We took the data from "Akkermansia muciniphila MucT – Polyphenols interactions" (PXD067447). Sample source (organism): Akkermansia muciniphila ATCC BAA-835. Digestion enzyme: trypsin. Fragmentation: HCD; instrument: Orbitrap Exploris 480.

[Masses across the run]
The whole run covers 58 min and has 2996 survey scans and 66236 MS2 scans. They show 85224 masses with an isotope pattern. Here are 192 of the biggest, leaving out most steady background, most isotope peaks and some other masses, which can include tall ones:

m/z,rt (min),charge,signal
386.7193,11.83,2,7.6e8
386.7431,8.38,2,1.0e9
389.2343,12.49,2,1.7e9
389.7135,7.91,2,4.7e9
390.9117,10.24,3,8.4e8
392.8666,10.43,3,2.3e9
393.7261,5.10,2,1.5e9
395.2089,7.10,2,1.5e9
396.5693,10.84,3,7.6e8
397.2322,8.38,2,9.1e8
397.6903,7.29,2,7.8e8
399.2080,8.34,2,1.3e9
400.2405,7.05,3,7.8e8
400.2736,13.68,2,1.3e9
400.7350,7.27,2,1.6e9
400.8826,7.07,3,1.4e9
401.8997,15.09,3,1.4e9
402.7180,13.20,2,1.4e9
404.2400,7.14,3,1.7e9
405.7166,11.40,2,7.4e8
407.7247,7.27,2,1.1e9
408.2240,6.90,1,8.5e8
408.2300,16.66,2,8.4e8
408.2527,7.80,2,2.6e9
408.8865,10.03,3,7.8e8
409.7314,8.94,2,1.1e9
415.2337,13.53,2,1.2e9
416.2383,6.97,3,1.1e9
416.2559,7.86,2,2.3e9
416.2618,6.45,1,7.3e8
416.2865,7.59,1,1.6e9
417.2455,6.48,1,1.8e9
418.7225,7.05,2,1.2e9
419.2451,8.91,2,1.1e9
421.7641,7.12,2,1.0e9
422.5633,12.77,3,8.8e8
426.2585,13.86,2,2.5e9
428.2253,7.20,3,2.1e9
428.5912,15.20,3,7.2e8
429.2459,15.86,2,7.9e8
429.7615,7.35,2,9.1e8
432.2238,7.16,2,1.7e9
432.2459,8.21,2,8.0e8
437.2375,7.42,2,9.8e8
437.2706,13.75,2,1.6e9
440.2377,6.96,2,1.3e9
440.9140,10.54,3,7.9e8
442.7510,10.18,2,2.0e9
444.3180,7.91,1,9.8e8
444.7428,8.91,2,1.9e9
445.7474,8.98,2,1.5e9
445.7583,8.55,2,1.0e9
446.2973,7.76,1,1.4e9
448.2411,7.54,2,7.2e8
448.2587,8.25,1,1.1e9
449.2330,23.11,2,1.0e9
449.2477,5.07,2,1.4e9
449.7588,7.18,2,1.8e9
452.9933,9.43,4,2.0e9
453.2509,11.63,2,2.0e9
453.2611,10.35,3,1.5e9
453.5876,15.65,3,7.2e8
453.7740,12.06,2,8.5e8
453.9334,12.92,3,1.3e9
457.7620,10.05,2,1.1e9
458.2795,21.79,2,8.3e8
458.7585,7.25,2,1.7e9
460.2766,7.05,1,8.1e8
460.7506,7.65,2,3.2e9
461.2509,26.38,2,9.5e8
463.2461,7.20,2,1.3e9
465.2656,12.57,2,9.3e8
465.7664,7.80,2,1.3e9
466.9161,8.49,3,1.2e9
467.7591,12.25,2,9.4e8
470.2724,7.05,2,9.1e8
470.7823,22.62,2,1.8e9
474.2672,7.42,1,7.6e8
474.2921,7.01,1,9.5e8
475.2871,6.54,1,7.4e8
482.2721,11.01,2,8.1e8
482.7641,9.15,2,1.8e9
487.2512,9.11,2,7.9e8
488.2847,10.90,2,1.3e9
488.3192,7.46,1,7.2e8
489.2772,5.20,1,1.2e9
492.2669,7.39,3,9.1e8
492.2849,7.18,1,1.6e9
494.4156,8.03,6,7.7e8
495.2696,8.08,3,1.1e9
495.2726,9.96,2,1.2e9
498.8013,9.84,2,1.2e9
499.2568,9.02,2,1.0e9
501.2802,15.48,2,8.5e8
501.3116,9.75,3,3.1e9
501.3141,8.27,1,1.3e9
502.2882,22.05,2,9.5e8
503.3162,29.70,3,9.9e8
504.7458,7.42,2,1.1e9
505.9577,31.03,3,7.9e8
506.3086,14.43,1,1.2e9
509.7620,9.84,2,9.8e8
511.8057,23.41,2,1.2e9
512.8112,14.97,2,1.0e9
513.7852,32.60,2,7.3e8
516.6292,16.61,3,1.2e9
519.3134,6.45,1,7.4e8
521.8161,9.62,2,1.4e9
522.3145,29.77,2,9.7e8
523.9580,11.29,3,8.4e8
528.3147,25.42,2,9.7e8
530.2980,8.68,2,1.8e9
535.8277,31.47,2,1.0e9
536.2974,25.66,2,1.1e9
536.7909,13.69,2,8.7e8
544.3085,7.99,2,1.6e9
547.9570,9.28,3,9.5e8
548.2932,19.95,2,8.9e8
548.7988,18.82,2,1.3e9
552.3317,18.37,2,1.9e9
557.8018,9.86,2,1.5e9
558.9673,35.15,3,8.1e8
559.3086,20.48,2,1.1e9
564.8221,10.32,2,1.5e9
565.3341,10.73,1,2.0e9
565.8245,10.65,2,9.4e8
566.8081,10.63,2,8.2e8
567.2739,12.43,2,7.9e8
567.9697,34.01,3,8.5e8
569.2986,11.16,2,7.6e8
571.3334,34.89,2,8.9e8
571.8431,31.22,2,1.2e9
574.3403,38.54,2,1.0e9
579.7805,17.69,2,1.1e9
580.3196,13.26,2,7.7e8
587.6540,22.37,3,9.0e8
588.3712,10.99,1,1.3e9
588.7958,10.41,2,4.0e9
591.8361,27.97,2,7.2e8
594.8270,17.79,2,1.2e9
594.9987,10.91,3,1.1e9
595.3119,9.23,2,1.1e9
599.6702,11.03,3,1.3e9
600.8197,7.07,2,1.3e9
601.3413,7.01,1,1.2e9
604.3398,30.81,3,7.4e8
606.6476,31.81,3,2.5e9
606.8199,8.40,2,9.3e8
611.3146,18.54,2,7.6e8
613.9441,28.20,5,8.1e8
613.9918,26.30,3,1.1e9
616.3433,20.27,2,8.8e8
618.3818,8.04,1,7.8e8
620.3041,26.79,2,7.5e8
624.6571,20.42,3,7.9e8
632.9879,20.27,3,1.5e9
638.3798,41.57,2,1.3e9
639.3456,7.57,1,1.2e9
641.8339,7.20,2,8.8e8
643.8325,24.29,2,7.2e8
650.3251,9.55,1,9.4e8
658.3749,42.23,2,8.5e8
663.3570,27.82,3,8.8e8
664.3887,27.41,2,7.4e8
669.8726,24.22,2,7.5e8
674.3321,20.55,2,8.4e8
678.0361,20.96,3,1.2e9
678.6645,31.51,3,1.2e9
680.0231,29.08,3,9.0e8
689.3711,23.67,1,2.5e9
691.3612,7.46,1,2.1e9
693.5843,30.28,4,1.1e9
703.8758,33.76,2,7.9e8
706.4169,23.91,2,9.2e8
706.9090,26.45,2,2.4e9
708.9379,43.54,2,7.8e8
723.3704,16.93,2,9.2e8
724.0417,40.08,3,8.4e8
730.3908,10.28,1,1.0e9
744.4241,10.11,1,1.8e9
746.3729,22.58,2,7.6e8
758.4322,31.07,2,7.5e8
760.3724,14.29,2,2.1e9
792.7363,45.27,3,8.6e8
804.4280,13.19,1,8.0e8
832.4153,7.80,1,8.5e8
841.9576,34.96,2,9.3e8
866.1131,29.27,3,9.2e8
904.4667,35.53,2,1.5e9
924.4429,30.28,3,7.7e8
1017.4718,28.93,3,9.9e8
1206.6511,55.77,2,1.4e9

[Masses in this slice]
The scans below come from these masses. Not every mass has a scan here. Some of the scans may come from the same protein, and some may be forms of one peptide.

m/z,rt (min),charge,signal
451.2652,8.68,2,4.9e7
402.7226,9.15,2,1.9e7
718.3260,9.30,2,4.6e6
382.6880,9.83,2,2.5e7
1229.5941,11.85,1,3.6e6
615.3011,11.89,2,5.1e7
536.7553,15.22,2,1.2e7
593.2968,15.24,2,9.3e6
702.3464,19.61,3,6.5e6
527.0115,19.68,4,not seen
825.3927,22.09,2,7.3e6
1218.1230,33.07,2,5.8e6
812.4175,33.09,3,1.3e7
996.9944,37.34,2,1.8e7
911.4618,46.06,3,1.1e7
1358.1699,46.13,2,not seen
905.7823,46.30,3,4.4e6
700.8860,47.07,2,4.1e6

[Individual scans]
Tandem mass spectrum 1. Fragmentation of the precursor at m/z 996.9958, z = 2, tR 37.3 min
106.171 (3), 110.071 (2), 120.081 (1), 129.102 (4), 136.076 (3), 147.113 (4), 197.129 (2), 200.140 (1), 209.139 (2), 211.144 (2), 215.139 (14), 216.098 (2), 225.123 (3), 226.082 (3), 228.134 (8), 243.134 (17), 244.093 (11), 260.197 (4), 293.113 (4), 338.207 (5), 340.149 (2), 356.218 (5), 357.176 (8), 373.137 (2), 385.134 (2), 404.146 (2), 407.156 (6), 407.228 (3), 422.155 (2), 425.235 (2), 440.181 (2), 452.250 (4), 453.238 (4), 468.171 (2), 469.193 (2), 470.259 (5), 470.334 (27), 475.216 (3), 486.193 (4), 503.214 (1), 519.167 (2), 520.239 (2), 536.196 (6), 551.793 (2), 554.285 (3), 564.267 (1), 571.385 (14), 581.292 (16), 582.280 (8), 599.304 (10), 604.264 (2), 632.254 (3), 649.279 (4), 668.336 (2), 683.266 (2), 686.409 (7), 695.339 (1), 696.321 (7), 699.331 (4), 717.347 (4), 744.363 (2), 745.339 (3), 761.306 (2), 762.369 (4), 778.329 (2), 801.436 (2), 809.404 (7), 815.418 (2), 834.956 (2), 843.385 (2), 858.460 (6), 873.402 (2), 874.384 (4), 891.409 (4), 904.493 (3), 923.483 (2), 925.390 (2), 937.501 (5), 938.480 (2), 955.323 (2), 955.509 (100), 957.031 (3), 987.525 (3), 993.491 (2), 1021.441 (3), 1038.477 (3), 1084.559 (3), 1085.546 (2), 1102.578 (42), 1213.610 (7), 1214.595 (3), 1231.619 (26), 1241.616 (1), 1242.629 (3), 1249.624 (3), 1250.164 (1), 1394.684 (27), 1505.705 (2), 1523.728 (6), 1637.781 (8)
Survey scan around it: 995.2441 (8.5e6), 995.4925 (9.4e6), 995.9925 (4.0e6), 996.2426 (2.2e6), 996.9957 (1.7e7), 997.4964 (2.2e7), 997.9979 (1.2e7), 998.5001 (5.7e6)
Sequences that fit:
* ELLNEYEFPGDDTPIIK, probability 0.99
Fragment ions: 955.509 -> y9 | 1102.578 -> y10 | 1394.684 -> y12 | 470.334 -> y4 | 1231.619 -> y11 | 243.134 -> b2 | 581.292 -> b5-18 | 571.385 -> y5 | 215.139 -> a2 | 244.093 -> int. NE | 599.304 -> b5 | 228.134 -> int. LN | 357.176 -> int. LNE | 1637.781 -> y14 | 582.280 -> b5-17 | 1213.610 -> y11-18 | 686.409 -> y6 | 536.196 -> int. NEYE | 1523.728 -> y13 | 407.156 -> int. NEY | 858.460 -> y8 | 937.501 -> y9-18 | 356.218 -> b3 | 470.259 -> b4 | 338.207 -> b3-18 | 452.250 -> b4-18 | 293.113 -> int. EY | 891.409 -> b7 | 129.102 -> y1-18 | 874.384 -> b7-17 | 260.197 -> y2 | 147.113 -> y1 | 453.238 -> b4-17 | 762.369 -> b6 | 136.076 -> Y immonium | 745.339 -> b6-17 | 225.123 -> b2-18 | 1214.595 -> y11-17 | 1038.477 -> b8 | 1084.559 -> y10-18 | 226.082 -> int. NE-18 | 422.155 -> int. EYE | 211.144 -> int. PI | 744.363 -> b6-18 | 1505.705 -> y13-18 | 520.239 -> int. LNEY | 1085.546 -> y10-17 | 216.098 -> int. NE-28 | 440.181 -> int. YEF | 801.436 -> y7 | 873.402 -> b7-18 | 404.146 -> int. EYE-18 | 938.480 -> y9-17 | 551.793 -> y10(2+) | 385.134 -> int. PGDD | 120.081 -> F immonium | 200.140 -> int. LN-28

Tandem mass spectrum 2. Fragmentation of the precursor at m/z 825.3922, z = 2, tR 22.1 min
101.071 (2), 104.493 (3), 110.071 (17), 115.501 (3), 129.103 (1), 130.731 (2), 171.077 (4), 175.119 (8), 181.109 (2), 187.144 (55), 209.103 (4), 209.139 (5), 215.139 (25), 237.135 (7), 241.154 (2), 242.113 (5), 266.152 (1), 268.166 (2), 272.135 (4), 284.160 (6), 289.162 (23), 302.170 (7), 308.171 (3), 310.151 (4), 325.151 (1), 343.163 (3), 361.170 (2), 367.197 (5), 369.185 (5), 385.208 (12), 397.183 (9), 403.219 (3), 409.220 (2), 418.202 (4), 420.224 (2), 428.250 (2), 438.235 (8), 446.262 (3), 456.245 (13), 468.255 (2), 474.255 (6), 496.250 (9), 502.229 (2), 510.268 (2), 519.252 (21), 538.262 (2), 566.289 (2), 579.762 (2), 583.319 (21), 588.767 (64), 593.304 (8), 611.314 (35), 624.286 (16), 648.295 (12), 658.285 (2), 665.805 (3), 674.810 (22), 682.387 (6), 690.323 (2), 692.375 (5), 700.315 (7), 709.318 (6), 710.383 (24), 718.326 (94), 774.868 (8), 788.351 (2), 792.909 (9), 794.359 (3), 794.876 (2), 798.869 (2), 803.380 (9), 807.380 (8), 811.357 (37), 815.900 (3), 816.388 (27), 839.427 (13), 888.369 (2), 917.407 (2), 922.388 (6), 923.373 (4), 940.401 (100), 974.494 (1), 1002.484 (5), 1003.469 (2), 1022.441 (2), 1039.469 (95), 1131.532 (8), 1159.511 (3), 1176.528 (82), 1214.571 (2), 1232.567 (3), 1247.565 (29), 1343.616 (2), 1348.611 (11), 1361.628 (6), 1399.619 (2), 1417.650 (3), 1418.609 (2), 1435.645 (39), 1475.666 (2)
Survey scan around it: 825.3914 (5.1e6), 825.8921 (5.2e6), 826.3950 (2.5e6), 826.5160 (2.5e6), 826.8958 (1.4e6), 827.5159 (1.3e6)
Sequences that fit:
* TISTAHVEYETENR, probability 0.99
Fragment ions: 940.401 -> y7 | 1039.469 -> y8 | 718.326 -> y12(2+) | 1176.528 -> y9 | 588.767 -> y9(2+) | 187.144 -> a2 | 1435.645 -> y12 | 811.357 -> y6 | 611.314 -> b6 | 1247.565 -> y10 | 816.388 -> precursor-18(2+) | 215.139 -> b2 | 710.383 -> b7 | 289.162 -> y2 | 674.810 -> y11(2+) | 519.252 -> y4 | 583.319 -> a6 | 110.071 -> H immonium | 624.286 -> y10(2+) | 456.245 -> b5-18 | 839.427 -> b8 | 648.295 -> y5 | 385.208 -> b4-18 | 1348.611 -> y11 | 397.183 -> int. STAH | 774.868 -> y13(2+) | 593.304 -> b6-18 | 175.119 -> y1 | 1131.532 -> b10 | 302.170 -> b3 | 237.135 -> int. HV | 709.318 -> y12-18(2+) | 284.160 -> b3-18 | 682.387 -> a7 | 1361.628 -> b12 | 474.255 -> b5 | 922.388 -> y7-18 | 1002.484 -> b9 | 692.375 -> b7-18 | 209.139 -> int. HV-28 | 209.103 -> int. AH | 272.135 -> y2-17 | 310.151 -> int. TAH | 923.373 -> y7-17 | 418.202 -> y3 | 308.171 -> int. AHV | 1159.511 -> y9-17 | 403.219 -> b4 | 665.805 -> y11-18(2+) | 446.262 -> a5 | 1418.609 -> y12-17 | 1475.666 -> b13 | 1022.441 -> y8-17 | 1343.616 -> b12-18 | 579.762 -> y9-18(2+) | 502.229 -> y4-17 | 409.220 -> int. TAHV | 1214.571 -> b11-18 | 181.109 -> int. AH-28 | 974.494 -> a9

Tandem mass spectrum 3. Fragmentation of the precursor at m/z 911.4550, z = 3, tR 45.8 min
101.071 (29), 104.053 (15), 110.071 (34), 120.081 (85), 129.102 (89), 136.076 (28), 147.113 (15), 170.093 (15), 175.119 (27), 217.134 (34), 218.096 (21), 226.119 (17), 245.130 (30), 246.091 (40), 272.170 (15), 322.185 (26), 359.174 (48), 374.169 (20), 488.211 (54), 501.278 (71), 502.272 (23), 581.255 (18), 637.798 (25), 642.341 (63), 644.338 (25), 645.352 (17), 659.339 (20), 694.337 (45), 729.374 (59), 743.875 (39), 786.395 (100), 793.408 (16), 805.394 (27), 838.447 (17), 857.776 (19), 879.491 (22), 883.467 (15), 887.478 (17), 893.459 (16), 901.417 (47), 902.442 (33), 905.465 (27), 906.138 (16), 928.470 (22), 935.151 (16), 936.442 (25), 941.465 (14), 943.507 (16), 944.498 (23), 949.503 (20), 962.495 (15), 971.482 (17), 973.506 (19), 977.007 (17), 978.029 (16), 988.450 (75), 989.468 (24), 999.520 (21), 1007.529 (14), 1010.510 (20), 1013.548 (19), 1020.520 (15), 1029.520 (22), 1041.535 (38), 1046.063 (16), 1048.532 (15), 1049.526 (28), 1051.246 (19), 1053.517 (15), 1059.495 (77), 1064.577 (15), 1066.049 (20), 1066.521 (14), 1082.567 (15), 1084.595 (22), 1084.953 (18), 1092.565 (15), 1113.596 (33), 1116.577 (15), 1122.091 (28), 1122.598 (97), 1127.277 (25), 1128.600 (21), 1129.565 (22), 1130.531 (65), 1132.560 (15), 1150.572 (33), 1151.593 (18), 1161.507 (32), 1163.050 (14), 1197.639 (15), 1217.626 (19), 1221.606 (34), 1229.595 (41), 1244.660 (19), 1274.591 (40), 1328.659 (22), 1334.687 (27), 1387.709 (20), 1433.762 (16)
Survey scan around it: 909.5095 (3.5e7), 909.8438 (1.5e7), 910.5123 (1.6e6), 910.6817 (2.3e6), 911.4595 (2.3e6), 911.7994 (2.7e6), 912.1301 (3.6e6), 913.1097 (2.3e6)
Sequences that fit:
* NMITGAAQM[Oxidation]DGAILVVAASDGPMPQTR at M+1, probability 0.90
Fragment ions: 786.395 -> y7 | 1059.495 -> y10 | 988.450 -> y9 | 501.278 -> y4 | 1130.531 -> y11 | 729.374 -> y6 | 359.174 -> b3 | 901.417 -> y8 | 1229.595 -> y12 | 246.091 -> b2 | 101.071 -> Q immonium | 175.119 -> y1 | 1328.659 -> y13 | 218.096 -> a2 | 104.053 -> M immonium

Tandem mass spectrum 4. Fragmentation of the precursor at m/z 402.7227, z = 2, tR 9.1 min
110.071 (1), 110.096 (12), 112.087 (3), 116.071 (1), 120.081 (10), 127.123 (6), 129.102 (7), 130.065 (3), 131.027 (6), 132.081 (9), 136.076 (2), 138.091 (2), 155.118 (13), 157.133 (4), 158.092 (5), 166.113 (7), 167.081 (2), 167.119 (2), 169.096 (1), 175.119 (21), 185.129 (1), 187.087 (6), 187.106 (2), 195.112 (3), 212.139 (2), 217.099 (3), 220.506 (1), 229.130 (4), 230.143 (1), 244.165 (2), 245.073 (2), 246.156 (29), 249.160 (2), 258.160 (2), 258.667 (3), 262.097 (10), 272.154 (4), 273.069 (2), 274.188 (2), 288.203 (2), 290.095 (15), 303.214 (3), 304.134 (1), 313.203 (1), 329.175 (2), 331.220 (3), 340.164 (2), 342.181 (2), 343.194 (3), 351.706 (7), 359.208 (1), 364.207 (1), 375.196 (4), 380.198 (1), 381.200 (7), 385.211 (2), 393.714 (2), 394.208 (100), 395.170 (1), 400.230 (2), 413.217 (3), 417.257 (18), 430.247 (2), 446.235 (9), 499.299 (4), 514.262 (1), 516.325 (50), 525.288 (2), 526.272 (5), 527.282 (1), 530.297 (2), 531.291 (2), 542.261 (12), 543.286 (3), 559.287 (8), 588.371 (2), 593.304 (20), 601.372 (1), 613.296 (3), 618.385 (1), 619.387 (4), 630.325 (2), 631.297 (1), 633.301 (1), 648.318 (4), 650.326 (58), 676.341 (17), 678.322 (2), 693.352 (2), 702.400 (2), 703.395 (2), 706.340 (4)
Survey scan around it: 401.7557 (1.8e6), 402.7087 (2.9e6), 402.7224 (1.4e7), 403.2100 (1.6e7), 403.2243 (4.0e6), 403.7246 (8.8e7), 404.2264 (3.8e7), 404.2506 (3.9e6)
Sequences that fit:
* [Delta:H(2)C(2)]-KGFAEAR, probability 0.90
Fragment ions: 394.208 -> precursor-17(2+) | 650.326 -> y6 | 246.156 -> y2 | 175.119 -> y1 | 593.304 -> y5 | 155.118 -> b1 | 542.261 -> b5-17 | 120.081 -> F immonium | 446.235 -> y4 | 559.287 -> b5 | 127.123 -> a1 | 158.092 -> y1-17 | 229.130 -> y2-17 | 375.196 -> y3 | 413.217 -> b4-17 | 613.296 -> b6-17 | 112.087 -> R-17 immonium | 195.112 -> b2-17 | 212.139 -> b2 | 630.325 -> b6 | 430.247 -> b4 | 393.714 -> precursor-18(2+) | 342.181 -> b3-17 | 531.291 -> a5 | 359.208 -> b3 | 633.301 -> y6-17

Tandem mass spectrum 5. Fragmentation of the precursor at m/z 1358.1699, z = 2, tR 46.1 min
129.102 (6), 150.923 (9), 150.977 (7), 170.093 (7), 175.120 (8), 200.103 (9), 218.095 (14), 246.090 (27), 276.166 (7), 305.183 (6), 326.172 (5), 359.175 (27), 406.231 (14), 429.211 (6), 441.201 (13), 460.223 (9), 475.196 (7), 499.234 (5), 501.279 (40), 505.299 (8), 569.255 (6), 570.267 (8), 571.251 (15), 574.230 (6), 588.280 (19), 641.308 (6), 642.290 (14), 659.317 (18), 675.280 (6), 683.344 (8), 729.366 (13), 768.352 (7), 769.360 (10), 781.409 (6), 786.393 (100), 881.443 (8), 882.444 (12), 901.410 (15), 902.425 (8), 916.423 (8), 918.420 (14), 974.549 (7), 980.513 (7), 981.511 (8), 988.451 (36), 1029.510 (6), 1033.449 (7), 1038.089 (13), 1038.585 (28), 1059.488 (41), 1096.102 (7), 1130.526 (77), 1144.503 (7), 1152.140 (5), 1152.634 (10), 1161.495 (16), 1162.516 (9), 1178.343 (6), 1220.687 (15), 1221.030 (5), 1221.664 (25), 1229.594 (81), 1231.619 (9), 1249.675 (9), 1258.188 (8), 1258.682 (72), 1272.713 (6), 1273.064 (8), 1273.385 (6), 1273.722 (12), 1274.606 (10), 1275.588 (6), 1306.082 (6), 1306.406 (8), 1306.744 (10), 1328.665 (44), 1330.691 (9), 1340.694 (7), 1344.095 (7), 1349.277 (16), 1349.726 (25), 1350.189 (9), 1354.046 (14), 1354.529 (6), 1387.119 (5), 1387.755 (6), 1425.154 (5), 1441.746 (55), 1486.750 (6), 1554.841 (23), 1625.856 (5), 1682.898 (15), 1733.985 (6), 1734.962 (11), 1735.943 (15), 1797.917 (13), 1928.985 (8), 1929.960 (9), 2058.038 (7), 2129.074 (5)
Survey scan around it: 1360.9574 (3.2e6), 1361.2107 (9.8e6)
Sequences that fit:
* NMITGAAQMDGAILVVAASDGPMPQTR, probability 0.99
Fragment ions: 786.393 -> y7 | 1229.594 -> y12 | 1130.526 -> y11 | 1441.746 -> y14 | 1328.665 -> y13 | 1059.488 -> y10 | 501.279 -> y4 | 988.451 -> y9 | 359.175 -> b3 | 246.090 -> b2 | 1554.841 -> y15 | 588.280 -> b6 | 659.317 -> b7 | 1161.495 -> b12 | 1682.898 -> y17 | 901.410 -> y8 | 571.251 -> b6-17 | 642.290 -> b7-17 | 918.420 -> b9 | 218.095 -> a2 | 1797.917 -> y18 | 729.366 -> y6 | 769.360 -> b8-18 | 1274.606 -> b13 | 1929.960 -> b20 | 460.223 -> b4 | 200.103 -> int. AQ | 175.120 -> y1 | 570.267 -> b6-18 | 1928.985 -> y19 | 1033.449 -> b10 | 276.166 -> y2 | 1486.750 -> b15 | 641.308 -> b7-18 | 499.234 -> b5-18 | 1625.856 -> y16

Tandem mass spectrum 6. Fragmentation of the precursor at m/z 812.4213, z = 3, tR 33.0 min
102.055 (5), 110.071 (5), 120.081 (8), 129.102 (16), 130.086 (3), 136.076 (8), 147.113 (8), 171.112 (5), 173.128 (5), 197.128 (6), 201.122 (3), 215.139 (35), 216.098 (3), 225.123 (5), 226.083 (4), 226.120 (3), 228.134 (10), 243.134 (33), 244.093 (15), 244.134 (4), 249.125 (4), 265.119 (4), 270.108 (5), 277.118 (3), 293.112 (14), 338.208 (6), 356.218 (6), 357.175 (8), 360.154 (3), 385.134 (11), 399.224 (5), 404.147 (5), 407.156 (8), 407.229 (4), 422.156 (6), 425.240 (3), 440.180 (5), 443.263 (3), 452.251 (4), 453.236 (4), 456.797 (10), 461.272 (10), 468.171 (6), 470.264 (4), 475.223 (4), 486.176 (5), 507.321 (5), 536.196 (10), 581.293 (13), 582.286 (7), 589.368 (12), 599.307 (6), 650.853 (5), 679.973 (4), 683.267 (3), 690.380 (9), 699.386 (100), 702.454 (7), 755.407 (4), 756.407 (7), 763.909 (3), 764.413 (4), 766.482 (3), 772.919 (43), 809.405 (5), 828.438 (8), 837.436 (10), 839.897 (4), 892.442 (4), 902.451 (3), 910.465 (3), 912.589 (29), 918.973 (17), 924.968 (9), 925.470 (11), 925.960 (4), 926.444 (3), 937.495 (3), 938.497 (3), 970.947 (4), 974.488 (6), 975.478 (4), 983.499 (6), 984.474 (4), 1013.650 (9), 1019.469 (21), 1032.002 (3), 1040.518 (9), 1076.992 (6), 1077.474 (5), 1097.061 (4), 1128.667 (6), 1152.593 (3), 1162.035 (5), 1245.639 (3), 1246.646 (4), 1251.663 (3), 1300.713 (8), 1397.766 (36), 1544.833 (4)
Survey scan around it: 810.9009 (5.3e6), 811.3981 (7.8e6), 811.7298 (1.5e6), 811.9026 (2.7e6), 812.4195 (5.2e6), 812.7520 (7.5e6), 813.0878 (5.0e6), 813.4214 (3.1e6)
Relative to scan 1, this peptide measures about 442.27 Da heavier. Recurring here: that scan's b2, b3, b4, b5 and y1. Moved by the same mass: that scan's y2 to 702.454 (y7 here), y4 to 912.589 (y9 here), y5 to 1013.650 (y10 here), y6 to 1128.667 (y11 here), y8 to 1300.713 (y13 here).
Sequences that fit:
* ELLNEYEFPGDDTPIIKGSAVK, probability 0.99
Fragment ions: 699.386 -> y14(2+) | 772.919 -> y15(2+) | 1397.766 -> y14 | 215.139 -> a2 | 243.134 -> b2 | 912.589 -> y9 | 918.973 -> y17(2+) | 129.102 -> y1-18 | 244.093 -> int. NE | 293.112 -> int. EY | 581.293 -> b5-18 | 589.368 -> y6 | 385.134 -> int. PGDD | 461.272 -> y5 | 536.196 -> int. NEYE | 456.797 -> y9(2+) | 228.134 -> int. LN | 837.436 -> y16(2+) | 690.380 -> y14-18(2+) | 1013.650 -> y10 | 1040.518 -> y19(2+) | 120.081 -> F immonium | 136.076 -> Y immonium | 1300.713 -> y13 | 147.113 -> y1 | 407.156 -> int. NEY | 828.438 -> y16-18(2+) | 357.175 -> int. LNE | 702.454 -> y7 | 582.286 -> b5-17 | 983.499 -> y18(2+) | 338.208 -> b3-18 | 974.488 -> y18-18(2+) | 1128.667 -> y11 | 422.156 -> int. EYE | 356.218 -> b3 | 599.307 -> b5 | 171.112 -> int. AV | 225.123 -> b2-18 | 440.180 -> int. YEF | 650.853 -> y13(2+) | 270.108 -> int. PGD | 102.055 -> a1 | 507.321 -> y10(2+) | 404.147 -> int. EYE-18 | 265.119 -> int. EY-28 | 764.413 -> y15-17(2+) | 470.264 -> b4 | 226.083 -> int. NE-18 | 453.236 -> b4-17 | 249.125 -> int. EF-28 | 1544.833 -> y15 | 1097.061 -> y20(2+) | 452.251 -> b4-18 | 1032.002 -> y19-17(2+) | 130.086 -> y1-17 | 910.465 -> y17-17(2+) | 277.118 -> int. EF | 443.263 -> y5-18 | 763.909 -> y15-18(2+) | 216.098 -> int. GSA

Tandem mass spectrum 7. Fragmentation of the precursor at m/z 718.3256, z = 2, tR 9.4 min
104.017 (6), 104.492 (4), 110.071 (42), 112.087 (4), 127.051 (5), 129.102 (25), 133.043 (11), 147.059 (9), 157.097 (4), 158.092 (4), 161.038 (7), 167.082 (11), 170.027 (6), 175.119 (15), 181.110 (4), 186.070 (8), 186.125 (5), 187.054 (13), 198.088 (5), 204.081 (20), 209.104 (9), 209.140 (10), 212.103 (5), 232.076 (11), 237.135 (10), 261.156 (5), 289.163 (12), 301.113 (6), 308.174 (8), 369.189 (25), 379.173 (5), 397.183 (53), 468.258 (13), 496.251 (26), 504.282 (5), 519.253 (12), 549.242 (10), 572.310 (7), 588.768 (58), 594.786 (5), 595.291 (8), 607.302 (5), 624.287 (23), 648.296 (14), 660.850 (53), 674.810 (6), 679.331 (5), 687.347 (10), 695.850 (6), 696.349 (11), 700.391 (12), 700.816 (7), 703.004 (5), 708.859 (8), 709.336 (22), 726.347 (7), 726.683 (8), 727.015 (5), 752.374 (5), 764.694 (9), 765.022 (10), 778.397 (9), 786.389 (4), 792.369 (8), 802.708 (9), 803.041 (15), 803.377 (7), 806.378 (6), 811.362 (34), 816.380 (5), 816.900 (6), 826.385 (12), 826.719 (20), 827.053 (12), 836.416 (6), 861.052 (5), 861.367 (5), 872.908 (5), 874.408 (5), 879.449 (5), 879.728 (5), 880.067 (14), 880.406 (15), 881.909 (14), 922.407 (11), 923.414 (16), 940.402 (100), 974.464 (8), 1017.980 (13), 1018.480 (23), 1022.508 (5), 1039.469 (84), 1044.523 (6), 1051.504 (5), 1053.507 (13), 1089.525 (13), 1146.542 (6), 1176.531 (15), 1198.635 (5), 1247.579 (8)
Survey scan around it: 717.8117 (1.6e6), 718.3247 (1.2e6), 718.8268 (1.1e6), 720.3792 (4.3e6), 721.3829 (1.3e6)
Against scan 2, the neutral mass is about 214.13 Da lighter. The peaks in common include scan 2's y6, y7, y8, y9, y9(2+), y10, y10(2+) and y11(2+). Moved by the same mass: scan 2's b6 to 397.183 (b4 here), b7 to 496.251 (b5 here).
Sequences that fit:
* STAHVEYETENR, probability 0.99
Fragment ions: 940.402 -> y7 | 1039.469 -> y8 | 588.768 -> y9(2+) | 397.183 -> b4 | 110.071 -> H immonium | 811.362 -> y6 | 496.251 -> b5 | 369.189 -> a4 | 624.287 -> y10(2+) | 1176.531 -> y9 | 175.119 -> y1 | 648.296 -> y5 | 468.258 -> a5 | 519.253 -> y4 | 289.163 -> y2 | 237.135 -> int. HV | 209.140 -> int. HV-28 | 209.104 -> int. AH | 308.174 -> int. AHV | 1247.579 -> y10 | 674.810 -> y11(2+) | 379.173 -> b4-18 | 181.110 -> int. AH-28 | 112.087 -> R-17 immonium | 158.092 -> y1-17

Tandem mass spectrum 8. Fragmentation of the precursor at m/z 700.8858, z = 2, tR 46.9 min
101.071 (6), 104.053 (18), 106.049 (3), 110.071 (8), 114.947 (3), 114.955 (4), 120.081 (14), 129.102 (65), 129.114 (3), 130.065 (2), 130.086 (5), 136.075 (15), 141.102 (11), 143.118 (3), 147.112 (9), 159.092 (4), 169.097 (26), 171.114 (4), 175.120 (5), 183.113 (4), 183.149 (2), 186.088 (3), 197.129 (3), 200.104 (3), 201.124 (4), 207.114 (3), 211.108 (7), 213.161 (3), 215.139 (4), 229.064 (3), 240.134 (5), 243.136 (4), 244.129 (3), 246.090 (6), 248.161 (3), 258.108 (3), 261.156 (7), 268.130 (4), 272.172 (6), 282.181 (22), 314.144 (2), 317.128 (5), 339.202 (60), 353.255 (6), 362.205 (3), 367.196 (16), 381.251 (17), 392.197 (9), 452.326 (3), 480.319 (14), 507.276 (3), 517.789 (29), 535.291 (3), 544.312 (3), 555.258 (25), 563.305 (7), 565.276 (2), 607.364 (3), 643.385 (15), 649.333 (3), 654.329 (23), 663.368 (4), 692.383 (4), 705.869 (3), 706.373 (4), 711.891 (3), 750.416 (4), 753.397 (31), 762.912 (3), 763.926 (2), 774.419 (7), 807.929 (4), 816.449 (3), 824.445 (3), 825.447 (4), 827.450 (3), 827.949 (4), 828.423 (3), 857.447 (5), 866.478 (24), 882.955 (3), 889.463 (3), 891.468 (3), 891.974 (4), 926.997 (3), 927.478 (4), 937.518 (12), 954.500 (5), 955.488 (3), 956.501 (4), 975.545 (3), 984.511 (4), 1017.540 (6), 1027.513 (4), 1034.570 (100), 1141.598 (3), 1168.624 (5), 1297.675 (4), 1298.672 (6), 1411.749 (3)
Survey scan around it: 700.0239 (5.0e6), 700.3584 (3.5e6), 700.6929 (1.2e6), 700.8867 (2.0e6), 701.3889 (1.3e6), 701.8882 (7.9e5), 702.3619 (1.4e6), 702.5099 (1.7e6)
Sequences that fit:
* [Gln->pyro-Glu]-QVGVPAIVVYMNK, probability 0.99
Fragment ions: 1034.570 -> y9 | 129.102 -> y1-18 | 339.202 -> a4 | 753.397 -> y6 | 517.789 -> y9(2+) | 169.097 -> int. PA | 555.258 -> y4 | 866.478 -> y7 | 654.329 -> y5 | 282.181 -> int. PAI | 104.053 -> M immonium | 381.251 -> int. VPAI | 367.196 -> b4 | 643.385 -> int. PAIVVY | 136.075 -> Y immonium | 480.319 -> int. PAIVV | 937.518 -> y8 | 141.102 -> int. PA-28 | 147.112 -> y1 | 392.197 -> y3 | 261.156 -> y2 | 211.108 -> b2 | 101.071 -> Q immonium | 1017.540 -> y9-17 | 246.090 -> int. MN | 130.086 -> y1-17 | 240.134 -> a3 | 183.113 -> a2 | 268.130 -> b3 | 244.129 -> y2-17 | 213.161 -> int. IV | 535.291 -> b6 | 197.129 -> int. VP | 362.205 -> int. VVY

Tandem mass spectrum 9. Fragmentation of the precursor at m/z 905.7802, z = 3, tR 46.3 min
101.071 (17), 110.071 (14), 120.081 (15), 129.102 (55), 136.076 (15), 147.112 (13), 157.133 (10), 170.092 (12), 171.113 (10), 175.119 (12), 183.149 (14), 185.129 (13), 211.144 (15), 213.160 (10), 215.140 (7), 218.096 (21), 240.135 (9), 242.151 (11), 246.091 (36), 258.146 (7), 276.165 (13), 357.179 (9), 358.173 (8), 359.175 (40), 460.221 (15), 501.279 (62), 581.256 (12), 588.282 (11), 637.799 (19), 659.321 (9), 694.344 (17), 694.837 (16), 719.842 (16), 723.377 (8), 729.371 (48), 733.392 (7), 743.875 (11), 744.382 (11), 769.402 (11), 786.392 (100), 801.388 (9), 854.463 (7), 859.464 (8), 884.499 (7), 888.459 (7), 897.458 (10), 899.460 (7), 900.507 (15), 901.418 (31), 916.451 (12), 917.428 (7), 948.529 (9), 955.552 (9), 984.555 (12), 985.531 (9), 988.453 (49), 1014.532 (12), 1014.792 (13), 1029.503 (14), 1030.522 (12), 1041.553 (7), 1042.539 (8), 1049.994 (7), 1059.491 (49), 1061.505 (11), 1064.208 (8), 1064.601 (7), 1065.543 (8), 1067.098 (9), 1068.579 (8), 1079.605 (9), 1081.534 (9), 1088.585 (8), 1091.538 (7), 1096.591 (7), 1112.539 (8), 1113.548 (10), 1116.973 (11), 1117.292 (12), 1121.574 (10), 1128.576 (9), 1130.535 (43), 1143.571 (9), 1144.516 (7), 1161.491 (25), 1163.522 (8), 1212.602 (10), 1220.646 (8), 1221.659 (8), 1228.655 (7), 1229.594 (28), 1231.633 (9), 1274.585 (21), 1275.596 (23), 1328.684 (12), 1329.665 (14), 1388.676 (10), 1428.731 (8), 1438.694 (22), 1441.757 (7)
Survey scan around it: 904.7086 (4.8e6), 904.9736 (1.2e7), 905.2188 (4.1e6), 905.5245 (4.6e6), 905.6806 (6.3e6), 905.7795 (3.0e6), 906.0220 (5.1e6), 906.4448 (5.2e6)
Same neutral mass as scan 5, in a different charge state and at about the same time. Recurring here: that scan's y6, y7, y8, y9, y10, y11, y12 and y14.
Sequences that fit:
* NMITGAAQMDGAILVVAASDGPMPQTR, probability 0.99
Fragment ions: 786.392 -> y7 | 501.279 -> y4 | 988.453 -> y9 | 1059.491 -> y10 | 729.371 -> y6 | 1130.535 -> y11 | 359.175 -> b3 | 246.091 -> b2 | 901.418 -> y8 | 1229.594 -> y12 | 1161.491 -> b12 | 1275.596 -> b13 isotope | 1274.585 -> b13 | 218.096 -> a2 | 101.071 -> Q immonium | 460.221 -> b4 | 185.129 -> int. AI | 276.165 -> y2 | 175.119 -> y1 | 588.282 -> b6 | 769.402 -> y15-17(2+) | 242.151 -> int. GAI | 157.133 -> int. AI-28 | 213.160 -> int. LV | 171.113 -> int. VA | 659.321 -> b7 | 357.179 -> int. DGAI | 1441.757 -> y14 | 1091.538 -> y22-17(2+) | 899.460 -> y18(2+) | 215.140 -> int. IT

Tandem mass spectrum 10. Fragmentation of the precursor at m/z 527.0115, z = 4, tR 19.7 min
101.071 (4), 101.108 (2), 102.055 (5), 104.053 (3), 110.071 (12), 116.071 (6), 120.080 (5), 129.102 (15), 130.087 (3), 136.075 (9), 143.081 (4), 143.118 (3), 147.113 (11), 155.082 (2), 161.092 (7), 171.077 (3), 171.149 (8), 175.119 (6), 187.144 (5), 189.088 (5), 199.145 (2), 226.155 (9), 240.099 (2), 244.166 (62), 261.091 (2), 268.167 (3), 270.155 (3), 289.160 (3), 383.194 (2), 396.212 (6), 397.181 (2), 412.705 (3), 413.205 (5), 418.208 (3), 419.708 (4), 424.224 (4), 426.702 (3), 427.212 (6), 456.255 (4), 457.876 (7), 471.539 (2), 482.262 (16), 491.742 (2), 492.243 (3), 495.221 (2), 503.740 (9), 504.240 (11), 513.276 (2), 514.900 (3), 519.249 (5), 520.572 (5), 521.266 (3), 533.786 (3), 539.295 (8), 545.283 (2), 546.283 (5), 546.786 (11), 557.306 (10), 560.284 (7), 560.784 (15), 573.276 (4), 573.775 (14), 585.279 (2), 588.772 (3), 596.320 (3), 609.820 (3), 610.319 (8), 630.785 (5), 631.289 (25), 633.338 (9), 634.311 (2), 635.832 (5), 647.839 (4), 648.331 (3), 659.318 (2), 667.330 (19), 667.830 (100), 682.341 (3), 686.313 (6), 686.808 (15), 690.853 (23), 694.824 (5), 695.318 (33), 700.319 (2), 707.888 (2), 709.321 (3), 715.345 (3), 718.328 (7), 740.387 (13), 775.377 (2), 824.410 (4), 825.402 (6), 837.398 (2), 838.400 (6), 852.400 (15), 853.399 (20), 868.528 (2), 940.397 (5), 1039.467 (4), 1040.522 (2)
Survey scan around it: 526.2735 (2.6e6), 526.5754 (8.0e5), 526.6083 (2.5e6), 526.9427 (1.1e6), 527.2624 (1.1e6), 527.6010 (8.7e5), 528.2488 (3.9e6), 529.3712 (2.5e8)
Relative to scan 2, this peptide measures about 455.25 Da heavier. Recurring here: scan 2's y1, y2, y3, y4, y7, y8, y9(2+) and y12(2+).
Sequences that fit:
* ERGITISTAHVEYETENR, probability 0.99
Fragment ions: 740.387 -> b7-17 | 110.071 -> H immonium | 557.306 -> b5 | 136.075 -> Y immonium | 539.295 -> b5-18 | 718.328 -> y12(2+) | 175.119 -> y1 | 825.402 -> y14(2+) | 940.397 -> y7 | 519.249 -> y4 | 102.055 -> a1 | 1039.467 -> y8 | 456.255 -> b4 | 647.839 -> b12(2+) | 418.208 -> y3 | 588.772 -> y9(2+) | 709.321 -> y12-18(2+) | 289.160 -> y2 | 533.786 -> b10(2+) | 270.155 -> b5-18(2+) | 397.181 -> y6-18(2+)

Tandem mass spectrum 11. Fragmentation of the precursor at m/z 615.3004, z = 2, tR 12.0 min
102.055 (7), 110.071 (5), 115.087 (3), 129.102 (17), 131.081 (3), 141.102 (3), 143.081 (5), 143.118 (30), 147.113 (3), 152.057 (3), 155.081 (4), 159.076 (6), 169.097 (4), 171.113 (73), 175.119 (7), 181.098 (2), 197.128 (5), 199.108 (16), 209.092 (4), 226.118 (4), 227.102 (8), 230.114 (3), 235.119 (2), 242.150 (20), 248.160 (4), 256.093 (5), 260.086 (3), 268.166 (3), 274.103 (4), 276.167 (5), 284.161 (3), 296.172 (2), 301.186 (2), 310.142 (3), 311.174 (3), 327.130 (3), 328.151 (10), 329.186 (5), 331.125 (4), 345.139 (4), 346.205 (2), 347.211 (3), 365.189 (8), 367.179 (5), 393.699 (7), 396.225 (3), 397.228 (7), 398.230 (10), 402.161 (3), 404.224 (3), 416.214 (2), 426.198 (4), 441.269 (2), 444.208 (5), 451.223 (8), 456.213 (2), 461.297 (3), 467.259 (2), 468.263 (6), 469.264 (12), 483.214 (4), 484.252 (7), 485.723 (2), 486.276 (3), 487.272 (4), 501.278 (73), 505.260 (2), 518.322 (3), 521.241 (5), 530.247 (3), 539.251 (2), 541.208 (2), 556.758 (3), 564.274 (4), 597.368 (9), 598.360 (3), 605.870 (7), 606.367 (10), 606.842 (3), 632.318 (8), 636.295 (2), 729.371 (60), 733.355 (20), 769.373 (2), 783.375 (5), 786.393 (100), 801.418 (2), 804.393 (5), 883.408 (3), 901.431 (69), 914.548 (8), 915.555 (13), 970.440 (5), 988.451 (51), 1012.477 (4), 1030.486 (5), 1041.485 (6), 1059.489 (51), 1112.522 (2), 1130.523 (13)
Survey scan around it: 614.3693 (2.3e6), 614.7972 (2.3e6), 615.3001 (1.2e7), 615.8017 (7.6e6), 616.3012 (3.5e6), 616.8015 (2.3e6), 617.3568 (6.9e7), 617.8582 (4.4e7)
Relative to scan 9, the neutral mass is about 1485.73 Da lighter. Recurring here: scan 9's y1, y2, y4, y6, y7, y9, y10 and y11.
Sequences that fit:
* VAASDGPMPQTR, probability 0.99
Fragment ions: 786.393 -> y7 | 171.113 -> b2 | 501.278 -> y4 | 729.371 -> y6 | 988.451 -> y9 | 1059.489 -> y10 | 143.118 -> a2 | 242.150 -> b3 | 1130.523 -> y11 | 365.189 -> y6(2+) | 632.318 -> y5 | 393.699 -> y7(2+) | 175.119 -> y1 | 484.252 -> y4-17 | 159.076 -> int. AS | 1041.485 -> y10-18 | 970.440 -> y9-18 | 256.093 -> int. ASD-18 | 143.081 -> int. AA | 521.241 -> y10-18(2+) | 276.167 -> y2 | 444.208 -> b5 | 331.125 -> int. ASDG | 155.081 -> int. GP | 345.139 -> int. AASD | 226.118 -> int. PQ | 274.103 -> int. ASD | 426.198 -> b5-18 | 260.086 -> int. SDG | 131.081 -> int. AS-28 | 115.087 -> int. AA-28 | 230.114 -> int. QT | 404.224 -> y3 | 556.758 -> y11-18(2+) | 883.408 -> y8-18 | 311.174 -> b4-18 | 530.247 -> y10(2+) | 769.373 -> y7-17 | 485.723 -> y9-18(2+) | 1112.522 -> y11-18 | 416.214 -> a5

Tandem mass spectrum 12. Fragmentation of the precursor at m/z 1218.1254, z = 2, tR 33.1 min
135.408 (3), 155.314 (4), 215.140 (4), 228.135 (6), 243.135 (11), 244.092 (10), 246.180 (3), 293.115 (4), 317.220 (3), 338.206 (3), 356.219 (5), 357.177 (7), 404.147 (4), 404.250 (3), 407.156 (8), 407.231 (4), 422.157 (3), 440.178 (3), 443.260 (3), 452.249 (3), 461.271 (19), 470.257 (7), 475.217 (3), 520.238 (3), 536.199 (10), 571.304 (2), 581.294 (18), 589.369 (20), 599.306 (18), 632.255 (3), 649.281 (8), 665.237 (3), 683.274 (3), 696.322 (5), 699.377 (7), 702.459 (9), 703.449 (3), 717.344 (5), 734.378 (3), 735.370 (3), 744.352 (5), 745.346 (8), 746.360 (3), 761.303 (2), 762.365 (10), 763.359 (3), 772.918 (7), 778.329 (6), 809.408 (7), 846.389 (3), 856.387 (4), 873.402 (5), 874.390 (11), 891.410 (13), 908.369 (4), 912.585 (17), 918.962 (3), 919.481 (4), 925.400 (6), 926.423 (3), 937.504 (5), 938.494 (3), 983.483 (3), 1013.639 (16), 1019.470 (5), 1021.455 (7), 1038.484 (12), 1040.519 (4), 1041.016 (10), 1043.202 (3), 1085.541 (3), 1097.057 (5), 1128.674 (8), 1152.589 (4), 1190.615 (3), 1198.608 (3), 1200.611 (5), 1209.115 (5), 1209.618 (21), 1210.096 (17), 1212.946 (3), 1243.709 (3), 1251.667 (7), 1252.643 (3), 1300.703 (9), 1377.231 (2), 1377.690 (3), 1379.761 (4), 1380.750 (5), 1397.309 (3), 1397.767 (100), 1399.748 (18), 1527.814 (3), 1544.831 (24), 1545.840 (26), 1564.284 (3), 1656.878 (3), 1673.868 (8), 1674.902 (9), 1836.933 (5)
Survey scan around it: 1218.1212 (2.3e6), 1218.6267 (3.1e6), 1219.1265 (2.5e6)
Same neutral mass as scan 6, in a different charge state and at about the same time. The peaks in common include that scan's y14, y14(2+), y15, y15(2+), y17(2+), y18(2+), y19(2+) and y20(2+).
Sequences that fit:
* ELLNEYEFPGDDTPIIKGSAVK, probability 0.99
Fragment ions: 1397.767 -> y14 | 1545.840 -> y15 isotope | 1544.831 -> y15 | 1209.618 -> precursor-17(2+) | 589.369 -> y6 | 461.271 -> y5 | 581.294 -> b5-18 | 599.306 -> b5 | 912.585 -> y9 | 1013.639 -> y10 | 891.410 -> b7 | 1038.484 -> b8 | 874.390 -> b7-17 | 243.135 -> b2 | 536.199 -> int. NEYE | 244.092 -> int. NE | 762.365 -> b6 | 1041.016 -> y19(2+) isotope | 1300.703 -> y13 | 702.459 -> y7 | 1128.674 -> y11 | 1673.868 -> y16 | 407.156 -> int. NEY | 745.346 -> b6-17 | 470.257 -> b4 | 699.377 -> y14(2+) | 1021.455 -> b8-17 | 772.918 -> y15(2+) | 357.177 -> int. LNE | 228.135 -> int. LN | 1836.933 -> y17 | 873.402 -> b7-18 | 1209.115 -> precursor-18(2+) | 356.219 -> b3 | 1097.057 -> y20(2+) | 1380.750 -> y14-17 | 744.352 -> b6-18 | 1040.519 -> y19(2+) | 1379.761 -> y14-18 | 215.140 -> a2 | 404.147 -> int. EYE-18 | 293.115 -> int. EY | 983.483 -> y18(2+) | 422.157 -> int. EYE | 1656.878 -> y16-17 | 317.220 -> y3 | 918.962 -> y17(2+) | 1243.709 -> y12 | 452.249 -> b4-18 | 338.206 -> b3-18 | 520.238 -> int. LNEY | 404.250 -> y4 | 1527.814 -> y15-17 | 246.180 -> y2 | 443.260 -> y5-18 | 440.178 -> int. YEF

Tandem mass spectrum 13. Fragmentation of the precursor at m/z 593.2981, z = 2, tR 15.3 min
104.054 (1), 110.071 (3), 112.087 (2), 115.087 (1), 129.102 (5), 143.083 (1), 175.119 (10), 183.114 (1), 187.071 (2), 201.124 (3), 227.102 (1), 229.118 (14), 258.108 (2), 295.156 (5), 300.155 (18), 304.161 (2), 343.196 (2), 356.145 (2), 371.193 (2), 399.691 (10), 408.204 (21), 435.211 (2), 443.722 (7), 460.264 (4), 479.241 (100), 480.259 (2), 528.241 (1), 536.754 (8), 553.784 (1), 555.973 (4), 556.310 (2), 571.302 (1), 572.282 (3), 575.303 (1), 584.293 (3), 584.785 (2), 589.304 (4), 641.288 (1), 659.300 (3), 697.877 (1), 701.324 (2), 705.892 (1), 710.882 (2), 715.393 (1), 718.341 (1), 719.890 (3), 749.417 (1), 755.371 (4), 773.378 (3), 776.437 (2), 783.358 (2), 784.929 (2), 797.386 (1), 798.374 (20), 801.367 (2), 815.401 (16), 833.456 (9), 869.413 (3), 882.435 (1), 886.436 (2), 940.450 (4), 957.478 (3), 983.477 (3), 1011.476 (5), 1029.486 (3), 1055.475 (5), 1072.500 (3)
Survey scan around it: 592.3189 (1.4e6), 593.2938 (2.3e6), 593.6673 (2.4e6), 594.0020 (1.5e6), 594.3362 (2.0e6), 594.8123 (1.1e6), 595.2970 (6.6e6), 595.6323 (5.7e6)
Sequences that fit:
* IDAAPEERER, probability 0.99
Fragment ions: 479.241 -> y8(2+) | 408.204 -> y6(2+) | 798.374 -> y6-17 | 300.155 -> b3 | 815.401 -> y6 | 229.118 -> b2 | 175.119 -> y1 | 399.691 -> y6-17(2+) | 536.754 -> y9(2+) | 443.722 -> y7(2+) | 1055.475 -> y9-17 | 1011.476 -> b9 | 940.450 -> y8-17 | 460.264 -> y3 | 589.304 -> y4 | 584.293 -> precursor-18(2+) | 957.478 -> y8 | 1072.500 -> y9 | 201.124 -> a2 | 869.413 -> y7-17 | 983.477 -> a9 | 572.282 -> y4-17 | 371.193 -> b4 | 584.785 -> precursor-17(2+) | 886.436 -> y7 | 112.087 -> R-17 immonium | 304.161 -> y2 | 701.324 -> y5-17 | 356.145 -> int. PEE | 187.071 -> int. DA | 435.211 -> y7-17(2+) | 343.196 -> a4 | 258.108 -> int. DAA | 882.435 -> b8 | 528.241 -> y9-17(2+) | 227.102 -> int. PE | 115.087 -> int. AA-28 | 641.288 -> int. PEERE | 571.302 -> y4-18 | 143.083 -> int. AA | 718.341 -> y5 | 797.386 -> y6-18

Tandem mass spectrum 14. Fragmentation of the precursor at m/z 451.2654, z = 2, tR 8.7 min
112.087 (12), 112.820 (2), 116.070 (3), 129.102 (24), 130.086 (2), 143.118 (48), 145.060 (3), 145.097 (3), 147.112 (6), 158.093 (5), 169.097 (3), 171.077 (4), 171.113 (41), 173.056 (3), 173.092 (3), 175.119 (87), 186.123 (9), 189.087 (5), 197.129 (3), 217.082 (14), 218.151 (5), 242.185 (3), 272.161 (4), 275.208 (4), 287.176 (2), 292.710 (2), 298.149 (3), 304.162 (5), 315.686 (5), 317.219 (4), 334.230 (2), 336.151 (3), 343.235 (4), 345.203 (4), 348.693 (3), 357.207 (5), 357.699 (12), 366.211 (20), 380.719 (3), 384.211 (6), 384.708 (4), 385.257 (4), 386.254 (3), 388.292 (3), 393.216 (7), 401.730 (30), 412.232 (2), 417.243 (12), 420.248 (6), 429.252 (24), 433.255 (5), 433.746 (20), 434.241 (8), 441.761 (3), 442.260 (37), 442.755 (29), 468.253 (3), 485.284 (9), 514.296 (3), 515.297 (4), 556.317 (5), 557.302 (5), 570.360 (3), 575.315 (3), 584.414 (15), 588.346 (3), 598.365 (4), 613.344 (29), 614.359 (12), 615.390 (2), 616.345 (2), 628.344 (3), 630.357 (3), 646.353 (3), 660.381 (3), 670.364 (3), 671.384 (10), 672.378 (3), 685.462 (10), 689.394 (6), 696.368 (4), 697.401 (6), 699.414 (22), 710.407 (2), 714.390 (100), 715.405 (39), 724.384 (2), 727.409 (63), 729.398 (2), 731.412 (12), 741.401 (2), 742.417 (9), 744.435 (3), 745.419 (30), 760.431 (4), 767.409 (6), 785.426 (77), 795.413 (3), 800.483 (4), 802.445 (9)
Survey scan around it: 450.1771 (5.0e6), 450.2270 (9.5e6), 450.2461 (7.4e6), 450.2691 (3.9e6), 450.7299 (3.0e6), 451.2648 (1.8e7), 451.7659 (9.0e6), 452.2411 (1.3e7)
Sequences that fit:
* VATGRIER, probability 0.99
Fragment ions: 714.390 -> y6-17 | 175.119 -> y1 | 785.426 -> y7-17 | 727.409 -> b7 | 143.118 -> a2 | 171.113 -> b2 | 442.260 -> precursor-18(2+) | 401.730 -> y7(2+) | 613.344 -> y5-17 | 442.755 -> precursor-17(2+) | 699.414 -> a7 | 366.211 -> y6(2+) | 357.699 -> y6-17(2+) | 417.243 -> y3 | 112.087 -> R-17 immonium | 731.412 -> y6 | 802.445 -> y7 | 485.284 -> b5 | 393.216 -> y7-17(2+) | 315.686 -> y5(2+) | 357.207 -> y6-18(2+) | 304.162 -> y2 | 158.093 -> y1-17 | 556.317 -> y4-17 | 272.161 -> b3 | 598.365 -> b6 | 173.092 -> int. AT | 145.097 -> int. AT-28 | 468.253 -> b5-17 | 287.176 -> y4(2+)

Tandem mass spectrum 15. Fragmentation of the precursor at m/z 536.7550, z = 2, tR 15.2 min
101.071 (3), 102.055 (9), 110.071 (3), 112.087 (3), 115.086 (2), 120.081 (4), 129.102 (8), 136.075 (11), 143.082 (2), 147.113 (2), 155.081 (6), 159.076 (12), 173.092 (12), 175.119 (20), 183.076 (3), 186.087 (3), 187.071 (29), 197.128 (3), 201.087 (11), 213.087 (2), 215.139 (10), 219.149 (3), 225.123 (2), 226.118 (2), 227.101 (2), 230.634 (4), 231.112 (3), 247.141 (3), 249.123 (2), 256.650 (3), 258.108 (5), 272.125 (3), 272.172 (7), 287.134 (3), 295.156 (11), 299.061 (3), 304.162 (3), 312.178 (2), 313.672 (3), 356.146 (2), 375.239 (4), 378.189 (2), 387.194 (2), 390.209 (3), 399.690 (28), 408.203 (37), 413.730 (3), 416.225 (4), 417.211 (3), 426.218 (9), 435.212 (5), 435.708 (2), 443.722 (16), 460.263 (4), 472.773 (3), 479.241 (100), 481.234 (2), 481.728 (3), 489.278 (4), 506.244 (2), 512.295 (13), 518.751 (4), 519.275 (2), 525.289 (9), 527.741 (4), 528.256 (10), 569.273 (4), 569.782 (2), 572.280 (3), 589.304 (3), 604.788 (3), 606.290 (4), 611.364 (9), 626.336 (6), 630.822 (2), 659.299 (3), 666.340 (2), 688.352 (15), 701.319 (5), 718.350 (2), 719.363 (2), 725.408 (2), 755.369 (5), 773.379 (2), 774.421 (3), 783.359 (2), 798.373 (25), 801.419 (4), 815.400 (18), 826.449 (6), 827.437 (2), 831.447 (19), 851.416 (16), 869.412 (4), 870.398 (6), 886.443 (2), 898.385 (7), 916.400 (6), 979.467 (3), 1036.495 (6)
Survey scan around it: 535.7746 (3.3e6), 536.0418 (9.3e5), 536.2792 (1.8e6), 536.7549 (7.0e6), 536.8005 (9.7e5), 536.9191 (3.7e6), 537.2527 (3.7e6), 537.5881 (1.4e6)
Compared with scan 13, the neutral mass is about 113.09 Da lighter. The two peak together, so the shorter may have broken off the longer in the ion source. Recurring here: that scan's y3, y4, y5, y6, y6(2+), y7, y7(2+) and y8(2+). Shifted by that mass: scan 13's b3 to 187.071 (b2 here), b4 to 258.108 (b3 here), b9 to 898.385 (b8 here).
Sequences that fit:
* DAAPEERER, probability 0.99
Fragment ions: 479.241 -> y8(2+) | 408.203 -> y6(2+) | 187.071 -> b2 | 399.690 -> y6-17(2+) | 798.373 -> y6-17 | 175.119 -> y1 | 815.400 -> y6 | 443.722 -> y7(2+) | 159.076 -> a2 | 295.156 -> y4(2+) | 102.055 -> E immonium | 898.385 -> b8 | 870.398 -> a8 | 435.212 -> y7-17(2+) | 258.108 -> b3 | 701.319 -> y5-17 | 460.263 -> y3 | 869.412 -> y7-17 | 589.304 -> y4 | 112.087 -> R-17 immonium | 572.280 -> y4-17 | 287.134 -> y2-17 | 304.162 -> y2 | 227.101 -> int. PE | 886.443 -> y7 | 115.086 -> int. AA-28 | 143.082 -> int. AA | 356.146 -> int. PEE | 718.350 -> y5

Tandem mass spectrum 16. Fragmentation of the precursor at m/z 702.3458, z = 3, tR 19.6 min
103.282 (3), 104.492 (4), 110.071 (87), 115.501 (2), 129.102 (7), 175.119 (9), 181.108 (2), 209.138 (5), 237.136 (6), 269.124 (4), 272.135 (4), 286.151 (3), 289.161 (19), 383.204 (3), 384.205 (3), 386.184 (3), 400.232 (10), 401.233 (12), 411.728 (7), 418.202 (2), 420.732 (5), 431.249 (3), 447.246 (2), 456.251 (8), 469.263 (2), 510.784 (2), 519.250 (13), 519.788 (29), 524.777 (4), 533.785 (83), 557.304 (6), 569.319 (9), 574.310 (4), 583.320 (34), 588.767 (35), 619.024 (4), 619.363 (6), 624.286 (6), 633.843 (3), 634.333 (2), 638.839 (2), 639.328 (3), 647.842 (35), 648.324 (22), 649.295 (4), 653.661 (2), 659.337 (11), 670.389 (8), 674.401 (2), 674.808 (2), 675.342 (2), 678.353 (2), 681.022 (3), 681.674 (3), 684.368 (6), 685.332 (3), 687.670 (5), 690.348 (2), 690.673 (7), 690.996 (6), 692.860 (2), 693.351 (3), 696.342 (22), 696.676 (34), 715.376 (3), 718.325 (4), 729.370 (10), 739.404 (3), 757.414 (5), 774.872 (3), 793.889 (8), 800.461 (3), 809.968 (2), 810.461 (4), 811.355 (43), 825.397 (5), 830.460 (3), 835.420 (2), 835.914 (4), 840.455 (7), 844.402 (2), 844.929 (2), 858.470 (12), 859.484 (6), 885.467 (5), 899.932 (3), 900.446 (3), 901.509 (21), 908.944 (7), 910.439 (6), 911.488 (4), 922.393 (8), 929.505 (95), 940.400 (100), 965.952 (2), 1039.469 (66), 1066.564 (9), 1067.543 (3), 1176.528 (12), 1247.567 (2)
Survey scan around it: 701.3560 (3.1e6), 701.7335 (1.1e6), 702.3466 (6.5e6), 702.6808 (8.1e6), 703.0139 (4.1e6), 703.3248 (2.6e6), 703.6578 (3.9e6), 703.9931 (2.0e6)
The same neutral mass as scan 10, at another charge and at about the same time. Recurring here: scan 10's y2, y3, y4, y7, y8, y9(2+), y12(2+) and y14(2+).
Sequences that fit:
* ERGITISTAHVEYETENR, probability 0.99
Fragment ions: 940.400 -> y7 | 929.505 -> b9 | 110.071 -> H immonium | 533.785 -> b10(2+) | 1039.469 -> y8 | 811.355 -> y6 | 588.767 -> y9(2+) | 647.842 -> b12(2+) | 696.676 -> precursor-17(3+) | 583.320 -> b11(2+) | 696.342 -> precursor-18(3+) | 901.509 -> a9 | 289.161 -> y2 | 519.250 -> y4 | 1176.528 -> y9 | 858.470 -> b8 | 659.337 -> y17(3+) | 729.370 -> b13(2+) | 175.119 -> y1 | 1066.564 -> b10 | 793.889 -> b14(2+) | 922.393 -> y7-18 | 456.251 -> b4 | 670.389 -> b6 | 840.455 -> b8-18 | 908.944 -> b16(2+) | 624.286 -> y10(2+) | 910.439 -> y16(2+) | 557.304 -> b5 | 237.136 -> int. HV | 420.732 -> b8-18(2+) | 209.138 -> int. HV-28 | 825.397 -> y14(2+) | 757.414 -> b7 | 911.488 -> b9-18 | 718.325 -> y12(2+) | 835.914 -> b15-17(2+) | 269.124 -> b2-17 | 574.310 -> b11-18(2+) | 272.135 -> y2-17 | 524.777 -> b10-18(2+) | 639.328 -> b12-17(2+) | 286.151 -> b2 | 774.872 -> y13(2+) | 739.404 -> b7-18 | 899.932 -> b16-18(2+) | 835.420 -> b15-18(2+) | 1247.567 -> y10 | 674.808 -> y11(2+) | 638.839 -> b12-18(2+) | 965.952 -> b17(2+) | 418.202 -> y3

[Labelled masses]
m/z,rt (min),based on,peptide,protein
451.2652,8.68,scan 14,VATGRIER,tuf
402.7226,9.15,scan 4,[Delta:H(2)C(2)]-KGFAEAR,tuf
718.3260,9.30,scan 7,STAHVEYETENR,tuf
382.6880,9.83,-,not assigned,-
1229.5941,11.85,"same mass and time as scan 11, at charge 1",VAASDGPMPQTR,tuf
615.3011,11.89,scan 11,VAASDGPMPQTR,tuf
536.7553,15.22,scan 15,DAAPEERER,tuf
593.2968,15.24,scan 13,IDAAPEERER,tuf
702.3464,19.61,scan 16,ERGITISTAHVEYETENR,tuf
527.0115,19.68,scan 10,ERGITISTAHVEYETENR,tuf
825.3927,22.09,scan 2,TISTAHVEYETENR,tuf
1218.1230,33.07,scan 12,ELLNEYEFPGDDTPIIKGSAVK,tuf
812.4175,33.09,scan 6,ELLNEYEFPGDDTPIIKGSAVK,tuf
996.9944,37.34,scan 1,ELLNEYEFPGDDTPIIK,tuf
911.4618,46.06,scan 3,NMITGAAQM[Oxidation]DGAILVVAASDGPMPQTR at M+1,tuf
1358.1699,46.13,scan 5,NMITGAAQMDGAILVVAASDGPMPQTR,tuf
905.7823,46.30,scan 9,NMITGAAQMDGAILVVAASDGPMPQTR,tuf
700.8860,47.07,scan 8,[Gln->pyro-Glu]-QVGVPAIVVYMNK,tuf

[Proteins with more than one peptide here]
- Scans 1, 2, 3, 4, 5, 6, 7, 8, 9, 10, 11, 12, 13, 14, 15 and 16: 12 peptides of Elongation factor Tu (tuf, B2UQY9). These scans cover residues 39-45, 50-75, 91-117, 125-137, 156-177 and 227-234 of its 394 residues.